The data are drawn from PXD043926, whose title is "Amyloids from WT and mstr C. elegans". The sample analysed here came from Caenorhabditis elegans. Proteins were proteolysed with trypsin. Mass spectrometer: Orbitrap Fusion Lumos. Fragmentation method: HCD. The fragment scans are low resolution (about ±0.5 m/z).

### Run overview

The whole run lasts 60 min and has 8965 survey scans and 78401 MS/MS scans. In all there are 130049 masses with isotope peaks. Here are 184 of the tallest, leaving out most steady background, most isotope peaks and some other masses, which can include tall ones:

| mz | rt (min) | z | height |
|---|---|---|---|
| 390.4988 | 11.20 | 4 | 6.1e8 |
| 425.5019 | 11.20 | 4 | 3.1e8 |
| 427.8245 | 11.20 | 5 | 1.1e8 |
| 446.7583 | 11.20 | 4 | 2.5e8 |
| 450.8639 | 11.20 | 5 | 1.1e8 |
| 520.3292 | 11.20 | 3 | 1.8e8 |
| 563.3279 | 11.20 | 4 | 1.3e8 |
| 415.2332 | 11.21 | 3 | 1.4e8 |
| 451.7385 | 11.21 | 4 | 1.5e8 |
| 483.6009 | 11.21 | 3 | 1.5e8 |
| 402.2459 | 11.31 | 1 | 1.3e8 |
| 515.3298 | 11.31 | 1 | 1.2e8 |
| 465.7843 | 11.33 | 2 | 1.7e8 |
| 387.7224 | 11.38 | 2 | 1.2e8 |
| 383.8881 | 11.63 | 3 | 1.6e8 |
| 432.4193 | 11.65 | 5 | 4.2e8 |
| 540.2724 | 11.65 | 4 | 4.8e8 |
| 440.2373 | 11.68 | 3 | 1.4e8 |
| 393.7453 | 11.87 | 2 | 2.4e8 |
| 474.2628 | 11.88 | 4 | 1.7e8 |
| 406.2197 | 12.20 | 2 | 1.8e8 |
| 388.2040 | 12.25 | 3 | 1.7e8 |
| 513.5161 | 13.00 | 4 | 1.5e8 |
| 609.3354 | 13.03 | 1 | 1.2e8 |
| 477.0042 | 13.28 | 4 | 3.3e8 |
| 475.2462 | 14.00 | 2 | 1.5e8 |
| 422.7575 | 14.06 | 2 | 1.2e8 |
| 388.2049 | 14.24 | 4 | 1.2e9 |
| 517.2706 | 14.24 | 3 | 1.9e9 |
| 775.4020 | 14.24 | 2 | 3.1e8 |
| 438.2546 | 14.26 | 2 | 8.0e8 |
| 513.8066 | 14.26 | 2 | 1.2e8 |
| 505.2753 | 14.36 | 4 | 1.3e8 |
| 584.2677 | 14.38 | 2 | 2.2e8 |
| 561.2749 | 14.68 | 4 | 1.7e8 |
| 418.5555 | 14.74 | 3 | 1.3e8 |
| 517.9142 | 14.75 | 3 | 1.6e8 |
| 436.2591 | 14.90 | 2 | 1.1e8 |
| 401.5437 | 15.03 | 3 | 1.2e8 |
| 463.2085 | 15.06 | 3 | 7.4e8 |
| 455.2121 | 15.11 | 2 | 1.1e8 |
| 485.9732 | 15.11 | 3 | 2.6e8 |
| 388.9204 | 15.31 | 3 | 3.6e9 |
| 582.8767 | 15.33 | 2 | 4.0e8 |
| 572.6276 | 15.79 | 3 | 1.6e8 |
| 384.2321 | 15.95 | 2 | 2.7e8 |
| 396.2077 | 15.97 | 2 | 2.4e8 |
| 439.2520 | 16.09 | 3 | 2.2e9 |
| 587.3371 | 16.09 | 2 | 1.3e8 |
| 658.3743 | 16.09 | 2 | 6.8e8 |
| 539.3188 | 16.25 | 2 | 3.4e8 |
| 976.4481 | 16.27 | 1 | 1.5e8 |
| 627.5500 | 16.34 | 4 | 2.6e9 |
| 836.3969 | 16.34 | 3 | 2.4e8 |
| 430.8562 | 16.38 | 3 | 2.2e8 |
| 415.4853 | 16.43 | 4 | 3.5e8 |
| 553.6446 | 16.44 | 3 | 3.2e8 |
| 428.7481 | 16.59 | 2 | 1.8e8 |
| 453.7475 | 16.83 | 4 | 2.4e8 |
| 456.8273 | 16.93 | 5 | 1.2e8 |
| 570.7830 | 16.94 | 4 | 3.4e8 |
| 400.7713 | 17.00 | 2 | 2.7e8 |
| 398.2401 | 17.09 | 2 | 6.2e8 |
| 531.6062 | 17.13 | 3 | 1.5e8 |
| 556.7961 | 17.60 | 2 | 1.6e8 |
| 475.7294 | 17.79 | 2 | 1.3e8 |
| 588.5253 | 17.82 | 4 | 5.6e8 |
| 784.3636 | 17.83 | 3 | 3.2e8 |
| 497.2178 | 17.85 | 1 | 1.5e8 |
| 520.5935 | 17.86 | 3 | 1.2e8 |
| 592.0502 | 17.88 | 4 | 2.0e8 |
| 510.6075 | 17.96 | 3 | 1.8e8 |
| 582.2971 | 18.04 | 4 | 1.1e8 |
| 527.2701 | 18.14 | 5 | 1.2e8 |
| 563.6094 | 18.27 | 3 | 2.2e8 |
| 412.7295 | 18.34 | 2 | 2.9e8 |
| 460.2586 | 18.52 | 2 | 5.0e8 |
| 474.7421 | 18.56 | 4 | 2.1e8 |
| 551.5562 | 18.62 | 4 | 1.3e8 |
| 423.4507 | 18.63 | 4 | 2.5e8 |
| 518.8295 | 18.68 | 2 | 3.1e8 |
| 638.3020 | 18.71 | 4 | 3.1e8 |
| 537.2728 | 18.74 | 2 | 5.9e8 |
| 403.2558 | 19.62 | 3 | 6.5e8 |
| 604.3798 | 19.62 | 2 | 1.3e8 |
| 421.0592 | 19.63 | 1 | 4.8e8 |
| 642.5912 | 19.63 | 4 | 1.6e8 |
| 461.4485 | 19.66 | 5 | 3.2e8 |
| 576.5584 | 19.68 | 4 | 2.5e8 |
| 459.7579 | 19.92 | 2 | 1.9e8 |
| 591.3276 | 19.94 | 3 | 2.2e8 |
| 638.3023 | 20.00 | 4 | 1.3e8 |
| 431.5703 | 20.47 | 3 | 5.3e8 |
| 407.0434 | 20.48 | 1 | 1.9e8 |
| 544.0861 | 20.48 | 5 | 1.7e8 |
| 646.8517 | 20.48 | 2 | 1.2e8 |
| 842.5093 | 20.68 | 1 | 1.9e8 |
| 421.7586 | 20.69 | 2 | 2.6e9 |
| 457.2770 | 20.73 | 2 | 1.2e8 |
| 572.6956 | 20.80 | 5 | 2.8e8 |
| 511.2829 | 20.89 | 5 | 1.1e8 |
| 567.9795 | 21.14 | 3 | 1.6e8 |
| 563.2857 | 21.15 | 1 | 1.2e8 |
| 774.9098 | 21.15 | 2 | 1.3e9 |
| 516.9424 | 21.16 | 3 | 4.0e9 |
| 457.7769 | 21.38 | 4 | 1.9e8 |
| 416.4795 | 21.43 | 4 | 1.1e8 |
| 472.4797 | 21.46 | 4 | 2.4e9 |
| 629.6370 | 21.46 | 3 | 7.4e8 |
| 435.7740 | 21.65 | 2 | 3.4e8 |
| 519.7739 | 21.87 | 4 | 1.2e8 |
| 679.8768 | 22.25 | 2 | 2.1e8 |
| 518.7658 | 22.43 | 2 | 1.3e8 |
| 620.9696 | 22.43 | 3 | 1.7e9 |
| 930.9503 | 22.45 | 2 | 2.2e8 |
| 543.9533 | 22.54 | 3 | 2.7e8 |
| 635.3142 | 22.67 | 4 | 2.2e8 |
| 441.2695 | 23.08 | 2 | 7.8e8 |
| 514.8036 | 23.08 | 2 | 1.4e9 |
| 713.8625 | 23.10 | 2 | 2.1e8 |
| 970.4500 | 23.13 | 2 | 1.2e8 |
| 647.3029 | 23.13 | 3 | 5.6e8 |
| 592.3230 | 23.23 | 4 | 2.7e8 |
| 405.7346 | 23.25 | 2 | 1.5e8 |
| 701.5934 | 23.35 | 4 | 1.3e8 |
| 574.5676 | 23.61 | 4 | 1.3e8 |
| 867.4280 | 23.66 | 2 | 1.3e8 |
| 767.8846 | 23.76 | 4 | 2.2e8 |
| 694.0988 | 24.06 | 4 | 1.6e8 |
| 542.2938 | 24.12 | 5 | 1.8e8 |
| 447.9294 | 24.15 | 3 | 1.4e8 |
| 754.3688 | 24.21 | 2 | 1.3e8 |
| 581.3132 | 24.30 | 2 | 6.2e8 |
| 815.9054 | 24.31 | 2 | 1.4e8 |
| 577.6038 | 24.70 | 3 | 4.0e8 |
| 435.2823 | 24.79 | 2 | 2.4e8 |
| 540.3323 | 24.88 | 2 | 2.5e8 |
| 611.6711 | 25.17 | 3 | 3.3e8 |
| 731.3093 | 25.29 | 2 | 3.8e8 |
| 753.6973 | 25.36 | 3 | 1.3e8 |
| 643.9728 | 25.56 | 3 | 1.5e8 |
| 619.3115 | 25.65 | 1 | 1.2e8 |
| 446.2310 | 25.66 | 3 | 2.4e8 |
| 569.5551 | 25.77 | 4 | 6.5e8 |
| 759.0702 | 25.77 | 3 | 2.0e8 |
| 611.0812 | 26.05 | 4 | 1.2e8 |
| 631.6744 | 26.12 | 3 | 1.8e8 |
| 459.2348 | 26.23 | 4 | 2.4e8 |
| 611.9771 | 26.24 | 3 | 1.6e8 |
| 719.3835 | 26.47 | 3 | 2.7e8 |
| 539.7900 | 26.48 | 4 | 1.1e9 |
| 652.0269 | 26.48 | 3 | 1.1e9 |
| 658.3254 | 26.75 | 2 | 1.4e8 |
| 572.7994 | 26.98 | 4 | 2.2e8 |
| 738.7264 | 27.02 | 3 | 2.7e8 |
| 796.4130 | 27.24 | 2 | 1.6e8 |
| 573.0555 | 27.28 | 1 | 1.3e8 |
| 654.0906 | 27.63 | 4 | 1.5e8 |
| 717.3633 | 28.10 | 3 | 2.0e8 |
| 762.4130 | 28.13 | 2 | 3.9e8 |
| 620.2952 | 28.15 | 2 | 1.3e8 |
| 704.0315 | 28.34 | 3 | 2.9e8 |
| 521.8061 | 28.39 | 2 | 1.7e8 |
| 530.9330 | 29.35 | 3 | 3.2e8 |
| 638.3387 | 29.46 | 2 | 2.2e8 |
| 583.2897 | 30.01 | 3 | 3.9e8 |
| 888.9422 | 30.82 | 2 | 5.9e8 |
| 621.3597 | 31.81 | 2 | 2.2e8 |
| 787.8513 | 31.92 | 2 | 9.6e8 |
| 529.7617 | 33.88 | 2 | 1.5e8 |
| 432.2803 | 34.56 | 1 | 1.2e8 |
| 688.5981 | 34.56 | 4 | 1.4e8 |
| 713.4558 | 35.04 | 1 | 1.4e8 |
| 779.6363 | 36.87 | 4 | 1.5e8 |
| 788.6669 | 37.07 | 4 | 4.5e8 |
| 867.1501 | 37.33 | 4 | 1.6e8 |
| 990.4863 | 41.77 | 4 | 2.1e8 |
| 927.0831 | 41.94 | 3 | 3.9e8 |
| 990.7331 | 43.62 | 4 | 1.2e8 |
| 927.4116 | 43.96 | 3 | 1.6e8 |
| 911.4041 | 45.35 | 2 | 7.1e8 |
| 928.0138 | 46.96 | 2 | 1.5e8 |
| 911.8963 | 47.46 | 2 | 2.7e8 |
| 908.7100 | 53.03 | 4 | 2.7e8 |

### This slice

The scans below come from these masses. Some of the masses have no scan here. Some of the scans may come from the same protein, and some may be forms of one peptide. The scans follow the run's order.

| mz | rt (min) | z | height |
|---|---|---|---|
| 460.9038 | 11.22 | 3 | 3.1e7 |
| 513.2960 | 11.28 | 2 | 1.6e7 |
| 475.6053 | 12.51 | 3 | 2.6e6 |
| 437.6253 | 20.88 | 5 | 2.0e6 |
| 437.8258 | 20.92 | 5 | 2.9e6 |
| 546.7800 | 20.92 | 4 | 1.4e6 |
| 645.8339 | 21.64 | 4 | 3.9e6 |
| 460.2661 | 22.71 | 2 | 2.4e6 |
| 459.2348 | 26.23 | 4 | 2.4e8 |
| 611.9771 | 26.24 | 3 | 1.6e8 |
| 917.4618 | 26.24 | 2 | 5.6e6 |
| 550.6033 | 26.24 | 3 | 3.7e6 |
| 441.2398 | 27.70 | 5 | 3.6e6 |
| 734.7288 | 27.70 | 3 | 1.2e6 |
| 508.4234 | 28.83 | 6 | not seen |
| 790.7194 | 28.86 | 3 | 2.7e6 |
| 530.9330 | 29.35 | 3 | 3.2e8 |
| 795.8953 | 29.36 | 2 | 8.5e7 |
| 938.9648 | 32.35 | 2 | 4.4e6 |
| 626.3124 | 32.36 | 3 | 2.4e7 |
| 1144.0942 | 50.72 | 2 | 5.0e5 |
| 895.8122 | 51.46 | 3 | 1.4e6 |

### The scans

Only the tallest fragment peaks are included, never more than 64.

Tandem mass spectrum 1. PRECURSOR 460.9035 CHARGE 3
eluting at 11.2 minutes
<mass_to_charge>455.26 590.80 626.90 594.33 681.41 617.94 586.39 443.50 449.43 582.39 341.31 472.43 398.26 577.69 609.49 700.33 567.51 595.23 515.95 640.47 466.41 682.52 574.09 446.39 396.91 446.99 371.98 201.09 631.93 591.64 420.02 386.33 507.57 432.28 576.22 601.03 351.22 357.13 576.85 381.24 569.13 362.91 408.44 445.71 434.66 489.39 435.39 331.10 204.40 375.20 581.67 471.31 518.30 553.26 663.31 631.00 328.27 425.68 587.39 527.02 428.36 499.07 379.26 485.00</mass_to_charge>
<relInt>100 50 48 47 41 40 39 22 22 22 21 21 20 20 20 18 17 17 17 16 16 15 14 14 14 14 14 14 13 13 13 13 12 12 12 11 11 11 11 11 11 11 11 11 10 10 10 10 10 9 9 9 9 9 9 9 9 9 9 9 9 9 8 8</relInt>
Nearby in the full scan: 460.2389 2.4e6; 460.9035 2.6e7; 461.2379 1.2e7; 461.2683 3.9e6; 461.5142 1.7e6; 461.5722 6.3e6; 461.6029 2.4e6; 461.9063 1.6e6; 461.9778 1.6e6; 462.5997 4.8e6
Potential peptides:
* TVRN[+0.9840]NNSSRFGK, 0.65
* TVRNN[+0.9840]NSSRFGK, 0.30
The doubt is over which residue is modified.
Source protein: Myosin-4 (unc-54, P02566) (or a close relative)
Fragment ions (top candidate): y3 +FGK at 351.22, y5 +SR at 594.33, y6 +S at 681.41, y6(2+) at 341.31, y7(2+) +N at 398.26, y10(2+) +RN[+0.9840]N at 590.80, y11(2+) +V at 640.47, b2 +TV at 201.09, b5 +RN[+0.9840]N at 586.39, b6 +N at 700.33, b9(2+) +SSR at 515.95, b11(2+) +FG at 617.94, b5 iso1 at 587.39, y5 iso1 at 595.23, y6 iso1 at 682.52

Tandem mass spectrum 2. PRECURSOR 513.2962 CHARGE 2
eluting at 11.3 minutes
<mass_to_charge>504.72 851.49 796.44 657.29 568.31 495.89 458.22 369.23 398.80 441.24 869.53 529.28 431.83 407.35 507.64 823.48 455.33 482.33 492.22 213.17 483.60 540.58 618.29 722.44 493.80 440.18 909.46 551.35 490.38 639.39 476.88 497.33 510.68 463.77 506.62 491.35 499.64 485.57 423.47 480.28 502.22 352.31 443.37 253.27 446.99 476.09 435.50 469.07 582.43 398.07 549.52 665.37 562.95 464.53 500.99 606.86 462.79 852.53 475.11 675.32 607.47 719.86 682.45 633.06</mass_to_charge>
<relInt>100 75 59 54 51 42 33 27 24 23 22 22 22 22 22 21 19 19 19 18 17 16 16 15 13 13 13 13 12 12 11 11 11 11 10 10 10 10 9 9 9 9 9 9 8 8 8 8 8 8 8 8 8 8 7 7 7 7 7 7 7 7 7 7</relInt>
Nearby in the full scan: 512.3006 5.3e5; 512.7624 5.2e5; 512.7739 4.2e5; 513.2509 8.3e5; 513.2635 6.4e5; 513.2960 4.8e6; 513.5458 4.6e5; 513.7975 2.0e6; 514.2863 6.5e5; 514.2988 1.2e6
Potential peptides:
* VIRQAPGER, 0.99
Source protein: Myosin-4 (unc-54, P02566) (or a close relative)
Fragment ions: y4 at 458.22, y5 +A at 529.28, y6 +Q at 657.29, y7(2+) +R at 407.35, y8(2+) +I at 463.77, b2 +VI at 213.17, b3 +R at 369.23, b4 +Q at 497.33, b5 +A at 568.31, b6 +P at 665.37, b7 +G at 722.44, b8 +E at 851.49, y4-18 at 440.18, y4-17 at 441.24, y7-17 at 796.44, y8-17 at 909.46, b3-17 at 352.31, b4-17 at 480.28, b5-17 at 551.35, a8 at 823.48, parent-18(2+) at 504.72, b8 iso1 at 852.53

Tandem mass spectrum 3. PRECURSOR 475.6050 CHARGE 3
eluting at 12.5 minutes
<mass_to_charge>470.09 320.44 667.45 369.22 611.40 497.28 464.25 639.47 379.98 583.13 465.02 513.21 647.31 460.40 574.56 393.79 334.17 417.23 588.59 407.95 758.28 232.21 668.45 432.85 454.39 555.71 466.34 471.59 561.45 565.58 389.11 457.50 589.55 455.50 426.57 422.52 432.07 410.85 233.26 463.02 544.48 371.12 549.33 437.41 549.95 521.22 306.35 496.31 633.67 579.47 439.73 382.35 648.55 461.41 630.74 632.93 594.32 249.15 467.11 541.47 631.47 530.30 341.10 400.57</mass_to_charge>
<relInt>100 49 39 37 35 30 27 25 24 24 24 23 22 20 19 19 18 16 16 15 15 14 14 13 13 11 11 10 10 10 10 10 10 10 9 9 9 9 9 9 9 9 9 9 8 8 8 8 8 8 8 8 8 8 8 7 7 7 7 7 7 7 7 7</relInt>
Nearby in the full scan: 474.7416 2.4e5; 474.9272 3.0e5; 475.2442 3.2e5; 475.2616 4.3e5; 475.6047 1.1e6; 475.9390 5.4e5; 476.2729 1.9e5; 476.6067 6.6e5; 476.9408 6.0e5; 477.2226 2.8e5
Potential peptides:
* FIRIHFNKHGR, 0.99
Source protein: Myosin-4 (unc-54, P02566)
Fragment ions: y2 +GR at 232.21, y3 +H at 369.22, y4 +K at 497.28, y4(2+) at 249.15, y5 +N at 611.40, y5(2+) at 306.35, y6(2+) +F at 379.98, y9(2+) +RIH at 583.13, y10(2+) +I at 639.47, b3 +FIR at 417.23, b4 +I at 530.30, b5 +H at 667.45, b5(2+) at 334.17, b6(2+) +F at 407.95, y5-17 at 594.32, b5 iso1 at 668.45

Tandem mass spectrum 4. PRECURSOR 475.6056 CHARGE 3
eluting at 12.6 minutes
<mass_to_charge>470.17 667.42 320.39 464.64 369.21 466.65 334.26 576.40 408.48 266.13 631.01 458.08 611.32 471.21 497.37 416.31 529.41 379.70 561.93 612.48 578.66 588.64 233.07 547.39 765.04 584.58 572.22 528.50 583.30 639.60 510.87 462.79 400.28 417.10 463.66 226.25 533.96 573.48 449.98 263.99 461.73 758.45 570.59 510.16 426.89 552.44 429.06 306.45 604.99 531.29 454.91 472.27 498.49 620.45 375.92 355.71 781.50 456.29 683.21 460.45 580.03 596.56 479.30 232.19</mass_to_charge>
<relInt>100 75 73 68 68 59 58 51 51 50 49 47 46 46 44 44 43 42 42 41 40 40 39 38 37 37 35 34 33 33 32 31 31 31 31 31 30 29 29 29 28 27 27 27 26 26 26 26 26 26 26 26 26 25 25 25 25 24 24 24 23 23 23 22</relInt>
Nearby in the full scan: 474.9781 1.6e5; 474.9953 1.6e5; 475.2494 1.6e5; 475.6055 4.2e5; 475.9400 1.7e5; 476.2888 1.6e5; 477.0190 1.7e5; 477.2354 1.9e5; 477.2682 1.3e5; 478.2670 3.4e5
Same precursor as scan 3 and at about the same time. Recurring here: scan 3's y2, y3, y4, y5, y5(2+), y6(2+), y9(2+) and y10(2+).
Potential peptides:
* FIRIHFNKHGR, 0.99
Source protein: Myosin-4 (unc-54, P02566)
Fragment ions: y2 +GR at 232.19, y3 +H at 369.21, y4 +K at 497.37, y5 +N at 611.32, y5(2+) at 306.45, y6 +F at 758.45, y6(2+) at 379.70, y9(2+) +RIH at 583.30, y10(2+) +I at 639.60, y10(3+) at 426.89, b5 at 667.42, b5(2+) at 334.26, b7(2+) +FN at 464.64, y4-18 at 479.30, a2 at 233.07

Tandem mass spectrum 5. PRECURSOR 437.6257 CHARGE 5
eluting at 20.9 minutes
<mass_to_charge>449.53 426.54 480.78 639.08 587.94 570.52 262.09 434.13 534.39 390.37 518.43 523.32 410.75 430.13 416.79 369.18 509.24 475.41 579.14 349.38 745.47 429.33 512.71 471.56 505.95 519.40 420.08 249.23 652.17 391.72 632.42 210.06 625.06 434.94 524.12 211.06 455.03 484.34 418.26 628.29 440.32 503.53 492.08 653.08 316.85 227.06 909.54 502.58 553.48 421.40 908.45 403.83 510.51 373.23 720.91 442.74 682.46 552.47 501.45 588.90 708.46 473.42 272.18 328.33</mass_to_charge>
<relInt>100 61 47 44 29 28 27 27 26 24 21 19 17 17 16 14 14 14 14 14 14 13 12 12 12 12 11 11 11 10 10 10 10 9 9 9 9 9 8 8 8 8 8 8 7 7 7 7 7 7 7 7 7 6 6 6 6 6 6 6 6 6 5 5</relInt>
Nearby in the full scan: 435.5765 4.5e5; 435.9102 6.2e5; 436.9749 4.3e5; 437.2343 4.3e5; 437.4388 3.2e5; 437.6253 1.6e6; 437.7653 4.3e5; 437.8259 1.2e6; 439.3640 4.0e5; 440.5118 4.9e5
Potential peptides:
* HGRLASC[+57.0215]DIEHYLLEKSR, 0.99
Source protein: Myosin-4 (unc-54, P02566)
Fragment ions: y2 +SR at 262.09, y3 +K at 390.37, y5 +LE at 632.42, y5(2+) at 316.85, y6 +L at 745.47, y7(2+) +Y at 455.03, y8(2+) +H at 523.32, y9(2+) +E at 587.94, y10(3+) +I at 430.13, b7(2+) at 391.72, b8(2+) +D at 449.53, b9(2+) +I at 505.95, b10(2+) +E at 570.52, b11(2+) +H at 639.08, b11(3+) at 426.54, b12(3+) +Y at 480.78, b13(3+) or b5-17 at 518.43, parent-18(5+) at 434.13

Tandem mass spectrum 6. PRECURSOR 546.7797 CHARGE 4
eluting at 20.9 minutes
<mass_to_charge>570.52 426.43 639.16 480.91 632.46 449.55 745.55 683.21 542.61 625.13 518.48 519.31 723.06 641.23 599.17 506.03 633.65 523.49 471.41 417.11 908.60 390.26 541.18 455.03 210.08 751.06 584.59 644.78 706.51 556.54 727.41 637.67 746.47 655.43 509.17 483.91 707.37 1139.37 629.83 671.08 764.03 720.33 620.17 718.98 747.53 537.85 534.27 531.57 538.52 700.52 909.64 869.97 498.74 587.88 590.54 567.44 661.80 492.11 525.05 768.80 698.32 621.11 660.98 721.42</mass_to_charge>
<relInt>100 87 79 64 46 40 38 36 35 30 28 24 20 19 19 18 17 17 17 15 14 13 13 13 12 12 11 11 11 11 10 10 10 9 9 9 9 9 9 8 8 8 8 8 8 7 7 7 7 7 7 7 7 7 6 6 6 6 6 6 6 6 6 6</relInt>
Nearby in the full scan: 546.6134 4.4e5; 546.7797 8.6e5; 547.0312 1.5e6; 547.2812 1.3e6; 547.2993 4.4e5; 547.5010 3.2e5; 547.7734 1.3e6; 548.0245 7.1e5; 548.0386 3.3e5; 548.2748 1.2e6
Same neutral mass as scan 5, in a different charge state and at about the same time. Recurring here: scan 5's b11(3+), b12(3+), y3, y5, y6, y7(2+), y8(2+) and y9(2+).
Potential peptides:
* HGRLASC[+57.0215]DIEHYLLEKSR, 0.99
Source protein: Myosin-4 (unc-54, P02566)
Fragment ions: y3 +KSR at 390.26, y4 +E at 519.31, y5 +L at 632.46, y6 +L at 745.55, y7 +Y at 908.60, y7(2+) at 455.03, y8(2+) +H at 523.49, y9(2+) +E at 587.88, y10(2+) +I at 644.78, y17(3+) at 683.21, b8(2+) at 449.55, b9(2+) +I at 506.03, b10(2+) +E at 570.52, b11(2+) +H at 639.16, b11(3+) at 426.43, b12(2+) +Y at 720.33, b12(3+) at 480.91, b15(3+) +LLE at 599.17, b17(3+) +KS at 671.08, y6-18 at 727.41, b11-18(2+) at 629.83, b13(3+) or b5-17 at 518.48, parent-18(4+) at 542.61, y5 iso1 at 633.65, y6 iso1 at 746.47, y7 iso1 at 909.64

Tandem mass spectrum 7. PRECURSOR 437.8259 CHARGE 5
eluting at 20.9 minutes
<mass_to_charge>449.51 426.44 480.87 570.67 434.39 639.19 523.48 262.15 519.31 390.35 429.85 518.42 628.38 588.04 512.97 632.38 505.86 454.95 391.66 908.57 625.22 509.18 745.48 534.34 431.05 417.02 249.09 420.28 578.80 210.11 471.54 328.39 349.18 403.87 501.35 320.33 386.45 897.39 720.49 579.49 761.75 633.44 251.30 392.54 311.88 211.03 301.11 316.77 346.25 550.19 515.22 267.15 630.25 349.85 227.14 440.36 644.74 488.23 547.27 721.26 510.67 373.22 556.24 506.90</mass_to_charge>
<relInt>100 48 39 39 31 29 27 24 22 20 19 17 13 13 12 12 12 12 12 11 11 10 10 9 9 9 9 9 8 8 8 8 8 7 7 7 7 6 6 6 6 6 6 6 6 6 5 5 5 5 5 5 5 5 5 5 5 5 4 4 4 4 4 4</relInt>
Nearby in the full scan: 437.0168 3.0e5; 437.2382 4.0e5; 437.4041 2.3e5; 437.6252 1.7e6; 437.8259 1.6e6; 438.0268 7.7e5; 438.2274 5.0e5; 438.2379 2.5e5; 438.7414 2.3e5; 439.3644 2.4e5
Potential peptides:
* HGRLASC[+57.0215]DIEHYLLEKSR isolated at M+1, 0.99
Source protein: Myosin-4 (unc-54, P02566)
Fragment ions: y2 +SR at 262.15, y3 +K at 390.35, y4 +E at 519.31, y5 +L at 632.38, y6 +L at 745.48, y7 +Y at 908.57, y7(2+) at 454.95, y8(2+) +H at 523.48, y9(2+) +E at 588.04, b7(2+) at 391.66, b8 +D at 897.39, b8(2+) at 449.51, b9(2+) +I at 505.86, b10(2+) +E at 570.67, b11(2+) +H at 639.19, b11(3+) at 426.44, b12(2+) +Y at 720.49, b12(3+) at 480.87, y4-18 at 501.35, y9-18(2+) at 578.80, b13(3+) or b5-17 at 518.42, parent-18(5+) at 434.39, y5 iso1 at 633.44

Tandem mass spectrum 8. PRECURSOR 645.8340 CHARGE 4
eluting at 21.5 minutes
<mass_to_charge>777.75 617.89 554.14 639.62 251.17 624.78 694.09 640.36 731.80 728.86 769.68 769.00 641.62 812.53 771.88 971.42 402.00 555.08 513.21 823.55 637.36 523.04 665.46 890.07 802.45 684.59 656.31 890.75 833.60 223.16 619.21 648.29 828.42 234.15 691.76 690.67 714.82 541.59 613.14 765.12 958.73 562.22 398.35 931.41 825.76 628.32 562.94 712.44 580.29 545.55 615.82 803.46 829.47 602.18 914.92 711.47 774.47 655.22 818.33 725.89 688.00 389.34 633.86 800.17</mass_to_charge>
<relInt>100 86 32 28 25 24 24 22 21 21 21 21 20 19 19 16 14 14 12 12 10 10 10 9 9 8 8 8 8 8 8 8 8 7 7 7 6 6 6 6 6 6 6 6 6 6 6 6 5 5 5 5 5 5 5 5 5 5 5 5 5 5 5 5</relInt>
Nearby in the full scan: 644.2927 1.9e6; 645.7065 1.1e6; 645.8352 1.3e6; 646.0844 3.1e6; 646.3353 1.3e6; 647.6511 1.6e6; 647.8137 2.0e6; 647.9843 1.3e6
Potential peptides:
* IHFNKHGRLASC[+57.0215]DIEHYLLEK, 0.99
Source protein: Myosin-4 (unc-54, P02566)
Fragment ions: y5 at 665.46, y6 +H at 802.45, y6(2+) at 402.00, y7 +E at 931.41, y8(2+) +I at 523.04, y9(2+) +D at 580.29, y16(2+) at 971.42, y19(3+) +FNK at 777.75, b2 +IH at 251.17, b3 +F at 398.35, b5 +NK at 640.36, b12(2+) at 711.47, b13(2+) +D at 769.00, b13(3+) at 513.21, b15(2+) +IE at 890.07, b16(3+) +H at 639.62, a2 at 223.16, parent-18(4+) at 641.62, y6 iso1 at 803.46

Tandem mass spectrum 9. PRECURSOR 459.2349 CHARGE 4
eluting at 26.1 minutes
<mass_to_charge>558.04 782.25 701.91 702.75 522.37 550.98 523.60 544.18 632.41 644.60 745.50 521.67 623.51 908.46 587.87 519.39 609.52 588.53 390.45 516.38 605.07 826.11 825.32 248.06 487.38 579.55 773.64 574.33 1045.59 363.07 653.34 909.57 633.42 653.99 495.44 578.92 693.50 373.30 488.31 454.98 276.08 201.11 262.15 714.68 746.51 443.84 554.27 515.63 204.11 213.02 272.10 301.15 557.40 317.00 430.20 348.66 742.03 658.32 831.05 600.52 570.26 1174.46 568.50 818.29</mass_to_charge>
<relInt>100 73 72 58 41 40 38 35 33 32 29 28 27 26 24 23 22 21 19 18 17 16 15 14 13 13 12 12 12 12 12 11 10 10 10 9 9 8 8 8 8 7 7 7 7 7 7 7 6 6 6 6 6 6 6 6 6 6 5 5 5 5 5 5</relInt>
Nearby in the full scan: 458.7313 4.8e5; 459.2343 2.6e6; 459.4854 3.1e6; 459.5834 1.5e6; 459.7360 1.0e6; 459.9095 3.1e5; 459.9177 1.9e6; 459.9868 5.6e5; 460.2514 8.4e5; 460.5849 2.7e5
Against scan 6, the neutral mass is about 350.18 Da lighter. The peaks in common include that scan's y3, y4, y5, y6, y7, y9(2+) and y10(2+).
Potential peptides:
* LASC[+57.0215]DIEHYLLEKSR, 0.99
Source protein: Myosin-4 (unc-54, P02566) (or a close relative)
Fragment ions: y2 +SR at 262.15, y3 +K at 390.45, y4 +E at 519.39, y5 +L at 632.41, y5(2+) at 317.00, y6 +L at 745.50, y7 +Y at 908.46, y8 +H at 1045.59, y9(2+) +E at 587.87, y10(2+) +I at 644.60, y10(3+) at 430.20, y11(2+) +D at 701.91, y12(2+) +C[+57.0215] at 782.25, y12(3+) at 521.67, y13(2+) +S at 825.32, y13(3+) at 550.98, y14(3+) +A at 574.33, b3 +LAS at 272.10, b11(2+) at 658.32, y9-18(2+) at 578.92, y3-17 or y6(2+) at 373.30, y5 iso1 at 633.42, y6 iso1 at 746.51, y7 iso1 at 909.57

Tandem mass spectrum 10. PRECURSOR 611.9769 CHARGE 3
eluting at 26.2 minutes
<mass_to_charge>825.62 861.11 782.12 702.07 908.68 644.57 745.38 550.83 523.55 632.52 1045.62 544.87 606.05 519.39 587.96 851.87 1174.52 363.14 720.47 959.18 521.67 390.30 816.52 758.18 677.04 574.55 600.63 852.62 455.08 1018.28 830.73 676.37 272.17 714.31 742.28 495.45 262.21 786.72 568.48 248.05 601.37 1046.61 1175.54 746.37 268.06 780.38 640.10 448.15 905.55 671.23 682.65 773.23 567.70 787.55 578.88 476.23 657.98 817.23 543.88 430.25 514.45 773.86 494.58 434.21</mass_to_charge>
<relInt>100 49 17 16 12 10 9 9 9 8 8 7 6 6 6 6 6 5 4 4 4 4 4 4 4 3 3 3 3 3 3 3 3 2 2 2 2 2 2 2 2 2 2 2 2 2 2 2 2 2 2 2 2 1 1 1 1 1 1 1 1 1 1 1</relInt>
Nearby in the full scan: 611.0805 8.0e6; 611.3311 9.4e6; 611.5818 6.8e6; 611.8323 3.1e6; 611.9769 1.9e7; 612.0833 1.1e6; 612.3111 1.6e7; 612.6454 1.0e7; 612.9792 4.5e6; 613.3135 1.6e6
Same neutral mass as scan 9, at another charge and at about the same time. Shared peaks include that scan's y7, y8, y9(2+), y10(2+), y11(2+), y12(2+), y13(2+) and y13(3+).
Potential peptides:
* LASC[+57.0215]DIEHYLLEKSR, 0.99
Source protein: Myosin-4 (unc-54, P02566) (or a close relative)
Fragment ions: y2 +SR at 262.21, y3 +K at 390.30, y4 +E at 519.39, y5 +L at 632.52, y6 +L at 745.38, y7 +Y at 908.68, y8 +H at 1045.62, y8(2+) at 523.55, y9(2+) +E at 587.96, y10(2+) +I at 644.57, y11(2+) +D at 702.07, y12(2+) +C[+57.0215] at 782.12, y13(2+) +S at 825.62, y13(3+) at 550.83, y14(2+) +A at 861.11, b3 +LAS at 272.17, b14(2+) at 830.73, y6 iso1 at 746.37, y8 iso1 at 1046.61

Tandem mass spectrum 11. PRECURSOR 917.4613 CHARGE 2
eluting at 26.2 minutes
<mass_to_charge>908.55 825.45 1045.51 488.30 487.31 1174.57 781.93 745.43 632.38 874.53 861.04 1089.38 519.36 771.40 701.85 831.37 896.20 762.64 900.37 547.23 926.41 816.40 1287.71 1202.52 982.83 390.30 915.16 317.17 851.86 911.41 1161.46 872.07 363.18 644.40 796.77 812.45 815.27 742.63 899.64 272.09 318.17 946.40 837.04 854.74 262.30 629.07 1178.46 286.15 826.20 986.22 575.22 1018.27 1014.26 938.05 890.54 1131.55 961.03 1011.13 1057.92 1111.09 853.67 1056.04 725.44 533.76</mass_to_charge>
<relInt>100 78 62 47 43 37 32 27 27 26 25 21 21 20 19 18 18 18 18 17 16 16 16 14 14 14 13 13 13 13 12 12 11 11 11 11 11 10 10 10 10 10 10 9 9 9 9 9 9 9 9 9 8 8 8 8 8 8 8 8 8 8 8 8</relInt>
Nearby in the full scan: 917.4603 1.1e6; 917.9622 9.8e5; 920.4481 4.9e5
The same neutral mass as scan 10, in a different charge state and at about the same time. Recurring here: that scan's y5, y6, y8, y10(2+), y11(2+), y12(2+), y13(2+) and y14(2+).
Potential peptides:
* LASC[+57.0215]DIEHYLLEKSR, 0.99
Source protein: Myosin-4 (unc-54, P02566) (or a close relative)
Fragment ions: y2 +SR at 262.30, y3 +K at 390.30, y4 +E at 519.36, y5 +L at 632.38, y6 +L at 745.43, y8 +HY at 1045.51, y9 +E at 1174.57, y10 +I at 1287.71, y10(2+) at 644.40, y11(2+) +D at 701.85, y12(2+) +C[+57.0215] at 781.93, y13(2+) +S at 825.45, y14(2+) +A at 861.04, b3 +LAS at 272.09, b5 +C[+57.0215]D at 547.23, b8 +IEH at 926.41, b9 +Y at 1089.38, b10 +L at 1202.52, y7-18 at 890.54, b7-18 at 771.40

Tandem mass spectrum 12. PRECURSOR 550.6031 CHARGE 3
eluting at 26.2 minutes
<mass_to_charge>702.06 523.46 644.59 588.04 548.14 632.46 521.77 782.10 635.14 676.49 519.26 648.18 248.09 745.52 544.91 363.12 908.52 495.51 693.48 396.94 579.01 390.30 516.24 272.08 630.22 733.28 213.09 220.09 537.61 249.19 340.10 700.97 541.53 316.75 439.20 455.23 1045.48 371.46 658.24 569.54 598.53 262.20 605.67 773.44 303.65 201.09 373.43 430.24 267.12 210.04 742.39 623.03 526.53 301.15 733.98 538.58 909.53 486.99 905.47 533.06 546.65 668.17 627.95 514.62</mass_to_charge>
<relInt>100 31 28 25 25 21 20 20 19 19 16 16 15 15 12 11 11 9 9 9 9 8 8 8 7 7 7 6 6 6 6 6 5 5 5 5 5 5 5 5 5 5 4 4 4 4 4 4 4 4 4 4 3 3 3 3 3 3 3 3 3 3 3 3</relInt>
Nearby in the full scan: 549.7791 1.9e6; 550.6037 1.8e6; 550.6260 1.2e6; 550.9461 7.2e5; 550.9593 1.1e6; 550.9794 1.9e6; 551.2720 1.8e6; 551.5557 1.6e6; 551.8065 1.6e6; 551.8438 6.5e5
Compared with scan 11, the neutral mass is about 184.12 Da lighter. The two peak together, so the shorter may have broken off the longer in the ion source. Shared peaks include that scan's y2, y3, y4, y5, y6, y10(2+), y11(2+) and y12(2+). Moved by the same mass: that scan's b5 to 363.12 (b3 here), b8 to 742.39 (b6 here), b9 to 905.47 (b7 here).
Potential peptides:
* SC[+57.0215]DIEHYLLEKSR, 0.99
Source protein: Myosin-4 (unc-54, P02566) (or a close relative)
Fragment ions: y2 +SR at 262.20, y3 +K at 390.30, y4 +E at 519.26, y5 +L at 632.46, y5(2+) at 316.75, y6 +L at 745.52, y7 +Y at 908.52, y8(2+) +H at 523.46, y9(2+) +E at 588.04, y10(2+) +I at 644.59, y11(2+) +D at 702.06, y12(2+) +C[+57.0215] at 782.10, y12(3+) at 521.77, b2 +SC[+57.0215] at 248.09, b3 +D at 363.12, b6 +IEH at 742.39, b7 +Y at 905.47, y9-18(2+) at 579.01, a2 at 220.09, parent-18(3+) at 544.91, y7 iso1 at 909.53

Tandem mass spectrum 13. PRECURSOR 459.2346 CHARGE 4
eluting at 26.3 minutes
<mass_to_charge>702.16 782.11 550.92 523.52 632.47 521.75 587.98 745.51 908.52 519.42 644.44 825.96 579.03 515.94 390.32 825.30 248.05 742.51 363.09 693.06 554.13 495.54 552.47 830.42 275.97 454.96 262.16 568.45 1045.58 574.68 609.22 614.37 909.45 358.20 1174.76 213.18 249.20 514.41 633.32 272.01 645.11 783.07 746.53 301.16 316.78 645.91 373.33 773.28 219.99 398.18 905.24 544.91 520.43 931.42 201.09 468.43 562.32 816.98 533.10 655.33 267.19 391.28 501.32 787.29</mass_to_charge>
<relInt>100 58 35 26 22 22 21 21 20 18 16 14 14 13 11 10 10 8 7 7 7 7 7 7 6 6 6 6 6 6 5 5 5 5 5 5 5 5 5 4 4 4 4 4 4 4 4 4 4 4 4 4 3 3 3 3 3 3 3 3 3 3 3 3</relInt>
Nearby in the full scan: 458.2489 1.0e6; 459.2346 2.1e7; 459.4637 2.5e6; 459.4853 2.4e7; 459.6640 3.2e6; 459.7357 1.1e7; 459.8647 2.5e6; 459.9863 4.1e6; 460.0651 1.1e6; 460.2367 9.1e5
The same neutral mass as scan 10, at another charge and at about the same time. The peaks in common include that scan's y8, y8(2+), y9(2+), y10(2+), y11(2+), y12(2+), y13(2+) and y13(3+).
Potential peptides:
* LASC[+57.0215]DIEHYLLEKSR, 0.99
Source protein: Myosin-4 (unc-54, P02566) (or a close relative)
Fragment ions: y2 +SR at 262.16, y3 +K at 390.32, y4 +E at 519.42, y5 +L at 632.47, y5(2+) at 316.78, y6 +L at 745.51, y7 +Y at 908.52, y8 +H at 1045.58, y8(2+) at 523.52, y9 +E at 1174.76, y9(2+) at 587.98, y10(2+) +I at 644.44, y11(2+) +D at 702.16, y12(2+) +C[+57.0215] at 782.11, y12(3+) at 521.75, y13(2+) +S at 825.30, y13(3+) at 550.92, y4-18 at 501.32, y9-18(2+) at 579.03, y12-18(3+) or y12-17(3+) at 515.94, y3 iso1 at 391.28, y4 iso1 at 520.43, y5 iso1 at 633.32, y6 iso1 at 746.53, y7 iso1 at 909.45

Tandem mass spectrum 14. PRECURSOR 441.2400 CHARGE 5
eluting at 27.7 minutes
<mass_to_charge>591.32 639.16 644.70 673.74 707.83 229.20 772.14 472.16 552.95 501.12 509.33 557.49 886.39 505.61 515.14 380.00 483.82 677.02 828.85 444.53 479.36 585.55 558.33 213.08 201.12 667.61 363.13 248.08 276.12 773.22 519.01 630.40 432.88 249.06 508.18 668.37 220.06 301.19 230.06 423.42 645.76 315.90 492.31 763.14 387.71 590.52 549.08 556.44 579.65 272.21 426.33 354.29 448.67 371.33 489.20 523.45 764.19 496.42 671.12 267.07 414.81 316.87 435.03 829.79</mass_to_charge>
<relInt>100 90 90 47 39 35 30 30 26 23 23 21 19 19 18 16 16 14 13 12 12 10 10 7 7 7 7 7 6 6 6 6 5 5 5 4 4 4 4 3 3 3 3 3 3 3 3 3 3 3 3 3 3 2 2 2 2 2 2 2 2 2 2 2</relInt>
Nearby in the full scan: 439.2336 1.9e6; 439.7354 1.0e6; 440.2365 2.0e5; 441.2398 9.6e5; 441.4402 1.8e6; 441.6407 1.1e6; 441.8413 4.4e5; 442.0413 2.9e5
Compared with scan 9, this peptide measures about 368.25 Da heavier. Moved by the same mass, divided by the ion's charge: scan 9's y2 to 630.40 (y5 here), y5(2+) to 501.12 (y8(2+) here), y9(2+) to 772.14 (y12(2+) here), y10(2+) to 828.85 (y13(2+) here), y10(3+) to 552.95 (y13(3+) here).
Potential peptides:
* LASC[+57.0215]DIEHYLLEKSRVIR, 0.99
Source protein: Myosin-4 (unc-54, P02566) (or a close relative)
Fragment ions: y5 at 630.40, y6(2+) +K at 380.00, y7(2+) +E at 444.53, y8(2+) +L at 501.12, y9(2+) +L at 557.49, y11(2+) +HY at 707.83, y11(3+) at 472.16, y12(2+) +E at 772.14, y12(3+) at 515.14, y13(2+) +I at 828.85, y13(3+) at 552.95, y14(2+) +D at 886.39, y14(3+) at 591.32, y15(3+) +C[+57.0215] at 644.70, y16(3+) +S at 673.74, b17(3+) at 677.02, y10(2+) or b16(3+) at 639.16

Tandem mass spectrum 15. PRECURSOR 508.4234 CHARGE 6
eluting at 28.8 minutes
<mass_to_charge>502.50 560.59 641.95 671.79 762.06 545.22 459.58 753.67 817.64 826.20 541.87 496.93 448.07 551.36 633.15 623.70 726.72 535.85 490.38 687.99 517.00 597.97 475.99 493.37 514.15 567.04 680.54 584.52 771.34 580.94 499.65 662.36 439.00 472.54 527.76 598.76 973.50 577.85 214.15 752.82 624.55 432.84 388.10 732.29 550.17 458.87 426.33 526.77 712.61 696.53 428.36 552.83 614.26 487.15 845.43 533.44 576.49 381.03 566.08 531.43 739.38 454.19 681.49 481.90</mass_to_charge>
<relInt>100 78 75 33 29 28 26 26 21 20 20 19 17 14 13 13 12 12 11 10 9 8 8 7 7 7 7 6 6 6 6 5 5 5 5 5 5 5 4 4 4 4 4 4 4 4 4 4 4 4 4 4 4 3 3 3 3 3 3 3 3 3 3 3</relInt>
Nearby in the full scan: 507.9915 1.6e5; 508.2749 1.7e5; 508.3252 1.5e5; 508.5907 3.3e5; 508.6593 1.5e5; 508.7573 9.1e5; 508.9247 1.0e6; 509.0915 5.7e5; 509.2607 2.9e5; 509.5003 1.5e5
Potential peptides:
* QAPGERC[+57.0215]YHIFYQIYSDFRPELKK, 0.95
Source protein: Myosin-4 (unc-54, P02566)
Fragment ions: y5 at 614.26, y7(2+) +FR at 459.58, y8(2+) +D at 517.00, y9(2+) +S at 560.59, y10(2+) +Y at 641.95, b12(2+) at 762.06, b13(2+) +Q at 826.20, b13(3+) or y9-18(2+) at 551.36

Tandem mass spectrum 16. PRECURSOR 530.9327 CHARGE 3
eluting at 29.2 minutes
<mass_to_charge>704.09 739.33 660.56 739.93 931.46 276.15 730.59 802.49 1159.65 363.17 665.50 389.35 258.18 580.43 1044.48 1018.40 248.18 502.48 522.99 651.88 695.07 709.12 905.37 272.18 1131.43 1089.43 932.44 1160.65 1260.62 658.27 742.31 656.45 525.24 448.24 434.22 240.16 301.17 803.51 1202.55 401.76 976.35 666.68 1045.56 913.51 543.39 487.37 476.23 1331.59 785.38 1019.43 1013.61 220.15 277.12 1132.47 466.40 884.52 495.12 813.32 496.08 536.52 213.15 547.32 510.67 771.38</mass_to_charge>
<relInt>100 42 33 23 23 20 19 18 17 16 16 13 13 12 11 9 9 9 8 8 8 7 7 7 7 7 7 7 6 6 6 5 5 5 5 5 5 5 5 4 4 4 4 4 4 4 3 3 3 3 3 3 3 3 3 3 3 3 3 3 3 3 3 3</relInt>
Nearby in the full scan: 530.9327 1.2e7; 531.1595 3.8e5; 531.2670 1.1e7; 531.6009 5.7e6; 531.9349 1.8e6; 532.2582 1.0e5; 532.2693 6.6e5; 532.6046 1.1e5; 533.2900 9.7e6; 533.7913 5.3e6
Relative to scan 11, this peptide measures about 243.13 Da lighter. Recurring here: scan 11's b3, b5, b9 and b10. Moved by the same mass: that scan's y4 to 276.15 (y2 here), y5 to 389.35 (y3 here), y6 to 502.48 (y4 here), y8 to 802.49 (y6 here), y9 to 931.46 (y7 here).
Potential peptides:
* LASC[+57.0215]DIEHYLLEK, 0.99
Source protein: Myosin-4 (unc-54, P02566) (or a close relative)
Fragment ions: y2 +EK at 276.15, y3 +L at 389.35, y4 +L at 502.48, y5 +Y at 665.50, y6 +H at 802.49, y6(2+) at 401.76, y7 +E at 931.46, y7(2+) at 466.40, y8 +I at 1044.48, y8(2+) at 522.99, y9 +D at 1159.65, y9(2+) at 580.43, y10(2+) +C[+57.0215] at 660.56, y11(2+) +S at 704.09, y12(2+) +A at 739.33, b3 +LAS at 272.18, b5 +C[+57.0215]D at 547.32, b9 at 1089.43, b10 +L at 1202.55, b11(2+) +L at 658.27, y2-18 at 258.18, y12-18(2+) at 730.59, b7-18 at 771.38, y5 iso1 at 666.68, y6 iso1 at 803.51, y7 iso1 at 932.44, y8 iso1 at 1045.56, y9 iso1 at 1160.65

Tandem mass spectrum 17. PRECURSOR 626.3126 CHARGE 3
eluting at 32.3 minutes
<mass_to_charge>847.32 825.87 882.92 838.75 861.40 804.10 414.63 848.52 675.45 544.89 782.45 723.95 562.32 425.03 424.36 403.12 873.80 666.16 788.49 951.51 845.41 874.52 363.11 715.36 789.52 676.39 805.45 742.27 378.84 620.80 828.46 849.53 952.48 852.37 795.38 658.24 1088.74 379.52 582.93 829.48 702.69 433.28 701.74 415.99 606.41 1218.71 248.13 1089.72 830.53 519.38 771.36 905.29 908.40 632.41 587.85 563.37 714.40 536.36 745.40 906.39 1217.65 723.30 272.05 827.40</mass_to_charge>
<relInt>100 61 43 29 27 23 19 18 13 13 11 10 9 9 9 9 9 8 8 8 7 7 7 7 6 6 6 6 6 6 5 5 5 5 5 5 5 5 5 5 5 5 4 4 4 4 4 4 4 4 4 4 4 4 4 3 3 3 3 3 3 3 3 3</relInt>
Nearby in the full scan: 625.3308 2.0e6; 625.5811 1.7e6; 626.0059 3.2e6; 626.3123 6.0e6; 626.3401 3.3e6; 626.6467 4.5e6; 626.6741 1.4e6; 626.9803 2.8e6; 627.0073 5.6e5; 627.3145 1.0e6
Compared with scan 9, the neutral mass is about 43.01 Da heavier. Shifted by that mass: scan 9's y3 to 433.28, y4 to 562.32, y5 to 675.45, y6 to 788.49, y7 to 951.51.
Potential peptides:
* LASC[+57.0215]DIEHYLLEK[+43.0058]SR, 0.75
* something unlisted, 0.25
Source protein: Myosin-4 (unc-54, P02566) (or a close relative), if the peptide is right
Fragment ions: y3 +K[+43.0058]SR at 433.28, y4 +E at 562.32, y5 +L at 675.45, y6 +L at 788.49, y7 +Y at 951.51, y8 +H at 1088.74, y8(2+) at 544.89, y9 +E at 1217.65, y10(2+) +I at 666.16, y13(2+) +SC[+57.0215]D at 847.32, y14(2+) +A at 882.92, b8-18 at 908.40, y4 iso1 at 563.37, y5 iso1 at 676.39, y7 iso1 at 952.48, y8 iso1 at 1089.72

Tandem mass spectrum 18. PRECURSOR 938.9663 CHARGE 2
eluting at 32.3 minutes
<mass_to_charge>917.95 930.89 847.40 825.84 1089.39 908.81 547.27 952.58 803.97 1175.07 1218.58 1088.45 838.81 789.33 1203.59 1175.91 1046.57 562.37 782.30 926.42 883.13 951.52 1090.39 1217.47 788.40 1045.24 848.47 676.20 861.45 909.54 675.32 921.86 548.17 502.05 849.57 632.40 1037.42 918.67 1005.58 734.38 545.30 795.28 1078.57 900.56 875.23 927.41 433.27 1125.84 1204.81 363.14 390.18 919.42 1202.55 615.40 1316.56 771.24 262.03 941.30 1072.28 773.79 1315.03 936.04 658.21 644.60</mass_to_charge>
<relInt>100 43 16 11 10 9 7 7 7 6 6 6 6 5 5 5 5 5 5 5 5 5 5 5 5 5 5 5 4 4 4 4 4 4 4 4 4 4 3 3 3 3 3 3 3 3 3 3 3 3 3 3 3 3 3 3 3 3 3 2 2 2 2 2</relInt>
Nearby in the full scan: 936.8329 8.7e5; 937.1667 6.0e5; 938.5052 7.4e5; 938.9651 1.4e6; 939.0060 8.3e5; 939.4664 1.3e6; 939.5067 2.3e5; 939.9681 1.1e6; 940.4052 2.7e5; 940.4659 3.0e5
Against scan 9, this peptide measures about 43.01 Da heavier. Shared peaks include scan 9's y2. Moved by the same mass: scan 9's y3 to 433.27, y4 to 562.37, y5 to 675.32, y6 to 788.40, y7 to 951.52.
Potential peptides:
* LASC[+57.0215]DIEHYLLEK[+43.0058]SR, 0.90
Source protein: Myosin-4 (unc-54, P02566) (or a close relative)
Fragment ions: y2 +SR at 262.03, y3 +K[+43.0058] at 433.27, y4 +E at 562.37, y5 +L at 675.32, y6 +L at 788.40, y7 +Y at 951.52, y8 +H at 1088.45, y9 +E at 1217.47, y13(2+) at 847.40, b5 at 547.27, b7 +IE at 789.33, b8 +H at 926.42, b9 +Y at 1089.39, b10 +L at 1202.55, a6 at 632.40, parent-17(2+) at 930.89, b8 iso1 at 927.41, b9 iso1 at 1090.39

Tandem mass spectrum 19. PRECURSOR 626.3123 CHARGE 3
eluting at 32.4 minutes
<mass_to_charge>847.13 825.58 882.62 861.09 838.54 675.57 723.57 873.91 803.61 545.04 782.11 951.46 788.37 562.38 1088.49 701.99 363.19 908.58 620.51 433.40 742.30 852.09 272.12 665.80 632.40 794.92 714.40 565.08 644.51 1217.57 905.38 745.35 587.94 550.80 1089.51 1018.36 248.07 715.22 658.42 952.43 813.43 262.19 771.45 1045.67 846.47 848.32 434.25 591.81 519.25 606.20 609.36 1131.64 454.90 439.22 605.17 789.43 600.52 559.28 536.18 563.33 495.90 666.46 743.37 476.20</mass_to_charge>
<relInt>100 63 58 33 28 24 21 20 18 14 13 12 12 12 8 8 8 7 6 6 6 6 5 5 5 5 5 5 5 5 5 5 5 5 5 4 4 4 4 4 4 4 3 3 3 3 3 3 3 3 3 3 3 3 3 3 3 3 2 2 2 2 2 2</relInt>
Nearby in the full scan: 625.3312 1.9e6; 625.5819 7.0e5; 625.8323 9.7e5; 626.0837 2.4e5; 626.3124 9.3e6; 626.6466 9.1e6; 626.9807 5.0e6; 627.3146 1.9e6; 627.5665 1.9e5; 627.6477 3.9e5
The same neutral mass as scan 18, at another charge and at about the same time. Shared peaks include that scan's y2, y4, y5, y6, y7, y8, y9 and y13(2+).
Potential peptides:
* LASC[+57.0215]DIEHYLLEK[+43.0058]SR, 0.80
* something unlisted, 0.20
Source protein: Myosin-4 (unc-54, P02566) (or a close relative), if the peptide is right
Fragment ions: y2 +SR at 262.19, y4 +EK[+43.0058] at 562.38, y5 +L at 675.57, y6 +L at 788.37, y7 +Y at 951.46, y7(2+) at 476.20, y8 +H at 1088.49, y9 +E at 1217.57, y9(2+) at 609.36, y10(2+) +I at 665.80, y11(2+) +D at 723.57, y12(2+) +C[+57.0215] at 803.61, y13(2+) +S at 847.13, y14(2+) +A at 882.62, b3 +LAS at 272.12, b14(2+) at 852.09, y8(2+) or b9(2+) at 545.04, y14-17(2+) or y14-18(2+) at 873.91, y4 iso1 at 563.33, y7 iso1 at 952.43

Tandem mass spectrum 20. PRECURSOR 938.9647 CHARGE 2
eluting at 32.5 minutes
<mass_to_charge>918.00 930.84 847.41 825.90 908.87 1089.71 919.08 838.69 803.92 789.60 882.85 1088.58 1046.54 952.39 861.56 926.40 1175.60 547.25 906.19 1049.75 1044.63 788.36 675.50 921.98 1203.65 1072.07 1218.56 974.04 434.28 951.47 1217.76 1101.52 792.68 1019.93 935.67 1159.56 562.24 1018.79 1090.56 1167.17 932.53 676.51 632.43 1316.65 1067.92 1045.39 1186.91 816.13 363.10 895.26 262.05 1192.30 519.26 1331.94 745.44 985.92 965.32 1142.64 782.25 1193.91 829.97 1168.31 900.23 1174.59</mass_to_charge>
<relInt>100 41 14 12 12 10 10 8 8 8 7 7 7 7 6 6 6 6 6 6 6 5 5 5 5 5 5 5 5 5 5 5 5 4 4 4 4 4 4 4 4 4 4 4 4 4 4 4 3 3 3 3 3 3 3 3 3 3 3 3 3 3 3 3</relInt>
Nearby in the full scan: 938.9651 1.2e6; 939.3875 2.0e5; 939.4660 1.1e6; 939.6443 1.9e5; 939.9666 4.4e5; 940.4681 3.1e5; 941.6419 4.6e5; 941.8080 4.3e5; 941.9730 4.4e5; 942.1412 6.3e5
Same precursor as scan 18 and at about the same time. Recurring here: scan 18's b9, y2, y4, y5, y6, y7, y8 and y9.
Potential peptides:
* LASC[+57.0215]DIEHYLLEK[+43.0058]SR, 0.80
* something unlisted, 0.20
Source protein: Myosin-4 (unc-54, P02566) (or a close relative), if the peptide is right
Fragment ions: y2 +SR at 262.05, y4 +EK[+43.0058] at 562.24, y5 +L at 675.50, y6 +L at 788.36, y7 +Y at 951.47, y8 +H at 1088.58, y9 +E at 1217.76, b5 at 547.25, b8 +IEH at 926.40, b9 +Y at 1089.71, a5 at 519.26, a6 at 632.43, a10 at 1174.59, parent-17(2+) at 930.84, b9 iso1 at 1090.56

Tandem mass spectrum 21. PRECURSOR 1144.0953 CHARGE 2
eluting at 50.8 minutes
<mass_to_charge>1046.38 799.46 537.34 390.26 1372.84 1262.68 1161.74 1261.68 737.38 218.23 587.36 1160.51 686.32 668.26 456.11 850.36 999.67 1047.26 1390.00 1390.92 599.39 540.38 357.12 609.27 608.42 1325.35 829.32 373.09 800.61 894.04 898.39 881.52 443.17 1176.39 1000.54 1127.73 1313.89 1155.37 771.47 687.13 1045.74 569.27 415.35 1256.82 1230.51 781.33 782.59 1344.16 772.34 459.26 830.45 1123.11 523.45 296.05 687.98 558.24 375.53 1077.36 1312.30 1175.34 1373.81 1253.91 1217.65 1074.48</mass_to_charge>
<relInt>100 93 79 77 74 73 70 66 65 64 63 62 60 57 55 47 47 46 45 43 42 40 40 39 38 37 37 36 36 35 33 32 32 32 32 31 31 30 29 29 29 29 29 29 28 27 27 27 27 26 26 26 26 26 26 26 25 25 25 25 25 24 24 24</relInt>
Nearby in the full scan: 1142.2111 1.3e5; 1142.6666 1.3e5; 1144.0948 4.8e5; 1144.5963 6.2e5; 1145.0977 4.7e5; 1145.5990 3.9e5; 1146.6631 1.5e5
Potential peptides:
* VTLEDQIVQTNPVLEAFGN[+0.9840]AK, 0.98
Source protein: Myosin-4 (unc-54, P02566) (or a close relative)
Fragment ions: y2 +AK at 218.23, y4 +GN[+0.9840] at 390.26, y5 +F at 537.34, y6 +A at 608.42, y7 +E at 737.38, y8 +L at 850.36, y11 +NPV at 1160.51, y12 +T at 1261.68, b4 at 443.17, b5 +D at 558.24, b6 +Q at 686.32, b7 +I at 799.46, b8 +V at 898.39, b10 +QT at 1127.73, b5-18 at 540.38, b7-18 at 781.33, b8-17 at 881.52, a4 at 415.35, a7 at 771.47, b6 iso1 at 687.13, b7 iso1 at 800.61

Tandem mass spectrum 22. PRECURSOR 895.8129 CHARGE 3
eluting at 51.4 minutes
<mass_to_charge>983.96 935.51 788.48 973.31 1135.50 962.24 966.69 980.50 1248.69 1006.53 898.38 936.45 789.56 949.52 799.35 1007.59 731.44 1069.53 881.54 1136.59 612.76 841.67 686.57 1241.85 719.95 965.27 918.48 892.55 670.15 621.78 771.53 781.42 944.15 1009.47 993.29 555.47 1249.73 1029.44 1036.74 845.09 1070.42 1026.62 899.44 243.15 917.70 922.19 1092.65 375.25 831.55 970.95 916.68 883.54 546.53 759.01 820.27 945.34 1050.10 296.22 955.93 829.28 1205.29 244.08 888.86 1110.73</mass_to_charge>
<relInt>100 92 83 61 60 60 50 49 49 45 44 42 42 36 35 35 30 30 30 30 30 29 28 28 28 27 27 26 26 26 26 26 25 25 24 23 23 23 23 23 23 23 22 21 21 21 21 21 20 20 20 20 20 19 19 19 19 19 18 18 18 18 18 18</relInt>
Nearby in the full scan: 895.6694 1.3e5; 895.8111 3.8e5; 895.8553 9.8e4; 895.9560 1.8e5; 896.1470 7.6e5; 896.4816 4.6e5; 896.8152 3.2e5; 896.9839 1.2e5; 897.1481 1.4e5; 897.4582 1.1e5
Relative to scan 21, this peptide measures about 398.24 Da heavier. Recurring here: that scan's b7 and b8. Moved by the same mass: that scan's y4 to 788.48 (y7 here), y5 to 935.51 (y8 here), y6 to 1006.53 (y9 here), y7 to 1135.50 (y10 here), y8 to 1248.69 (y11 here).
Potential peptides:
* VTLEDQIVQTNPVLEAFGNAK[+43.0058]TVR, 0.90
Source protein: Myosin-4 (unc-54, P02566) (or a close relative)
Fragment ions: y3 +TVR at 375.25, y4 +K[+43.0058] at 546.53, y6 +NA at 731.44, y7 +G at 788.48, y8 +F at 935.51, y9 +A at 1006.53, y10 +E at 1135.50, y11 +L at 1248.69, y17(2+) at 944.15, y22(3+) at 829.28, b7 at 799.35, b8 +V at 898.38, b9 +Q at 1026.62, b11 +TN at 1241.85, b12(2+) +P at 670.15, b17(2+) at 949.52, y8-17 at 918.48, b3-18 at 296.22, b7-18 at 781.42, b8-17 at 881.54, b9-17 at 1009.47, b15-18(2+) at 831.55, y7 iso1 at 789.56, b8 iso1 at 899.44, y8 iso1 at 936.45, y9 iso1 at 1007.59, y10 iso1 at 1136.59, y11 iso1 at 1249.73

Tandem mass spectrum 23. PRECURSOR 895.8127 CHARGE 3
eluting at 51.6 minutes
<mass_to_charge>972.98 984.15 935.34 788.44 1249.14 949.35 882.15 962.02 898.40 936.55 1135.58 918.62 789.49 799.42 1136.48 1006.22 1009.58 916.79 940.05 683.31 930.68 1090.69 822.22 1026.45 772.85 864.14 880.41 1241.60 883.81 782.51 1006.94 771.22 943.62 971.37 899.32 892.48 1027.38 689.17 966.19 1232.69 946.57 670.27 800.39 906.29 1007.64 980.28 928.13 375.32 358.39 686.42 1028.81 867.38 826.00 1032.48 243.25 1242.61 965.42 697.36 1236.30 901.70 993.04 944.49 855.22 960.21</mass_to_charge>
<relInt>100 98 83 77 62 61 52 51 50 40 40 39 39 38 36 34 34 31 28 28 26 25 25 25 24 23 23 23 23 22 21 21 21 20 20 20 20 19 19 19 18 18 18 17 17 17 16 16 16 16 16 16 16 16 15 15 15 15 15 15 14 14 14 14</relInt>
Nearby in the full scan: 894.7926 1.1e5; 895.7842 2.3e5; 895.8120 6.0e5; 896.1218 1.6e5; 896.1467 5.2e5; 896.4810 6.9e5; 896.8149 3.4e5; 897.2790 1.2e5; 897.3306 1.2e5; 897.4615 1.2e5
Potential peptides:
* VTLEDQIVQTNPVLEAFGNAK[+43.0058]TVR, 0.40
* something unlisted, 0.60
Source protein: Myosin-4 (unc-54, P02566) (or a close relative), if the peptide is right
Fragment ions: y3 +TVR at 375.32, y7 at 788.44, y8 +F at 935.34, y10 +EA at 1135.58, b6 at 686.42, b7 +I at 799.42, b8 +V at 898.40, b9 +Q at 1026.45, b11 +TN at 1241.60, b12(2+) +P at 670.27, b17(2+) at 949.35, b8-18 at 880.41, y7 iso1 at 789.49, b7 iso1 at 800.39, b8 iso1 at 899.32, b9 iso1 at 1027.38, b11 iso1 at 1242.61

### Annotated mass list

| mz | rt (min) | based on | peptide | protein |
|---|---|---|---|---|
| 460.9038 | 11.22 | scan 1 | TVRN[+0.9840]NNSSRFGK (site uncertain) | unc-54 (or a close relative) |
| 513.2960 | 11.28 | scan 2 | VIRQAPGER | unc-54 (or a close relative) |
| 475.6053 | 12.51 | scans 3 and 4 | FIRIHFNKHGR | unc-54 |
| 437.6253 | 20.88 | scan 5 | HGRLASC[+57.0215]DIEHYLLEKSR | unc-54 |
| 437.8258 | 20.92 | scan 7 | HGRLASC[+57.0215]DIEHYLLEKSR isolated at M+1 | unc-54 |
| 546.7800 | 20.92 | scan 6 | HGRLASC[+57.0215]DIEHYLLEKSR | unc-54 |
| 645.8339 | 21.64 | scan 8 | IHFNKHGRLASC[+57.0215]DIEHYLLEK | unc-54 |
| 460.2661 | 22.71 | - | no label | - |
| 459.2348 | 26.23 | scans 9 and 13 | LASC[+57.0215]DIEHYLLEKSR | unc-54 (or a close relative) |
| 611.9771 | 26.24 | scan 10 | LASC[+57.0215]DIEHYLLEKSR | unc-54 (or a close relative) |
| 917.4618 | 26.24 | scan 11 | LASC[+57.0215]DIEHYLLEKSR | unc-54 (or a close relative) |
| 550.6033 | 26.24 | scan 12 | SC[+57.0215]DIEHYLLEKSR | unc-54 (or a close relative) |
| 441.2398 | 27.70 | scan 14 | LASC[+57.0215]DIEHYLLEKSRVIR | unc-54 (or a close relative) |
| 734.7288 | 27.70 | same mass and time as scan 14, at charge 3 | LASC[+57.0215]DIEHYLLEKSRVIR | unc-54 (or a close relative) |
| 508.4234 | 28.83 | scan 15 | QAPGERC[+57.0215]YHIFYQIYSDFRPELKK | unc-54 |
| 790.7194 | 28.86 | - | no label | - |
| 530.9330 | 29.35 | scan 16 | LASC[+57.0215]DIEHYLLEK | unc-54 (or a close relative) |
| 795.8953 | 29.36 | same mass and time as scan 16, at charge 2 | LASC[+57.0215]DIEHYLLEK | unc-54 (or a close relative) |
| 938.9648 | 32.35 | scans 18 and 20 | LASC[+57.0215]DIEHYLLEK[+43.0058]SR | unc-54 (or a close relative) |
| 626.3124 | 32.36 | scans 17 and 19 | LASC[+57.0215]DIEHYLLEK[+43.0058]SR (uncertain) | unc-54 (or a close relative), if the peptide is right |
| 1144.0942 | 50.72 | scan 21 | VTLEDQIVQTNPVLEAFGN[+0.9840]AK | unc-54 (or a close relative) |
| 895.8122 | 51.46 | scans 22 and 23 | VTLEDQIVQTNPVLEAFGNAK[+43.0058]TVR | unc-54 (or a close relative) |

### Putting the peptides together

- Scans 1, 2, 3, 4, 5, 6, 7, 8, 9, 10, 11, 12, 13, 14, 15, 16, 18, 21 and 22: 12 peptides of Myosin-4 (unc-54, P02566). These scans cover residues 212-297 of its 1963 residues. 8 of the peptides could also come from a close relative. Scans 17, 19, 20 and 23 may belong here too.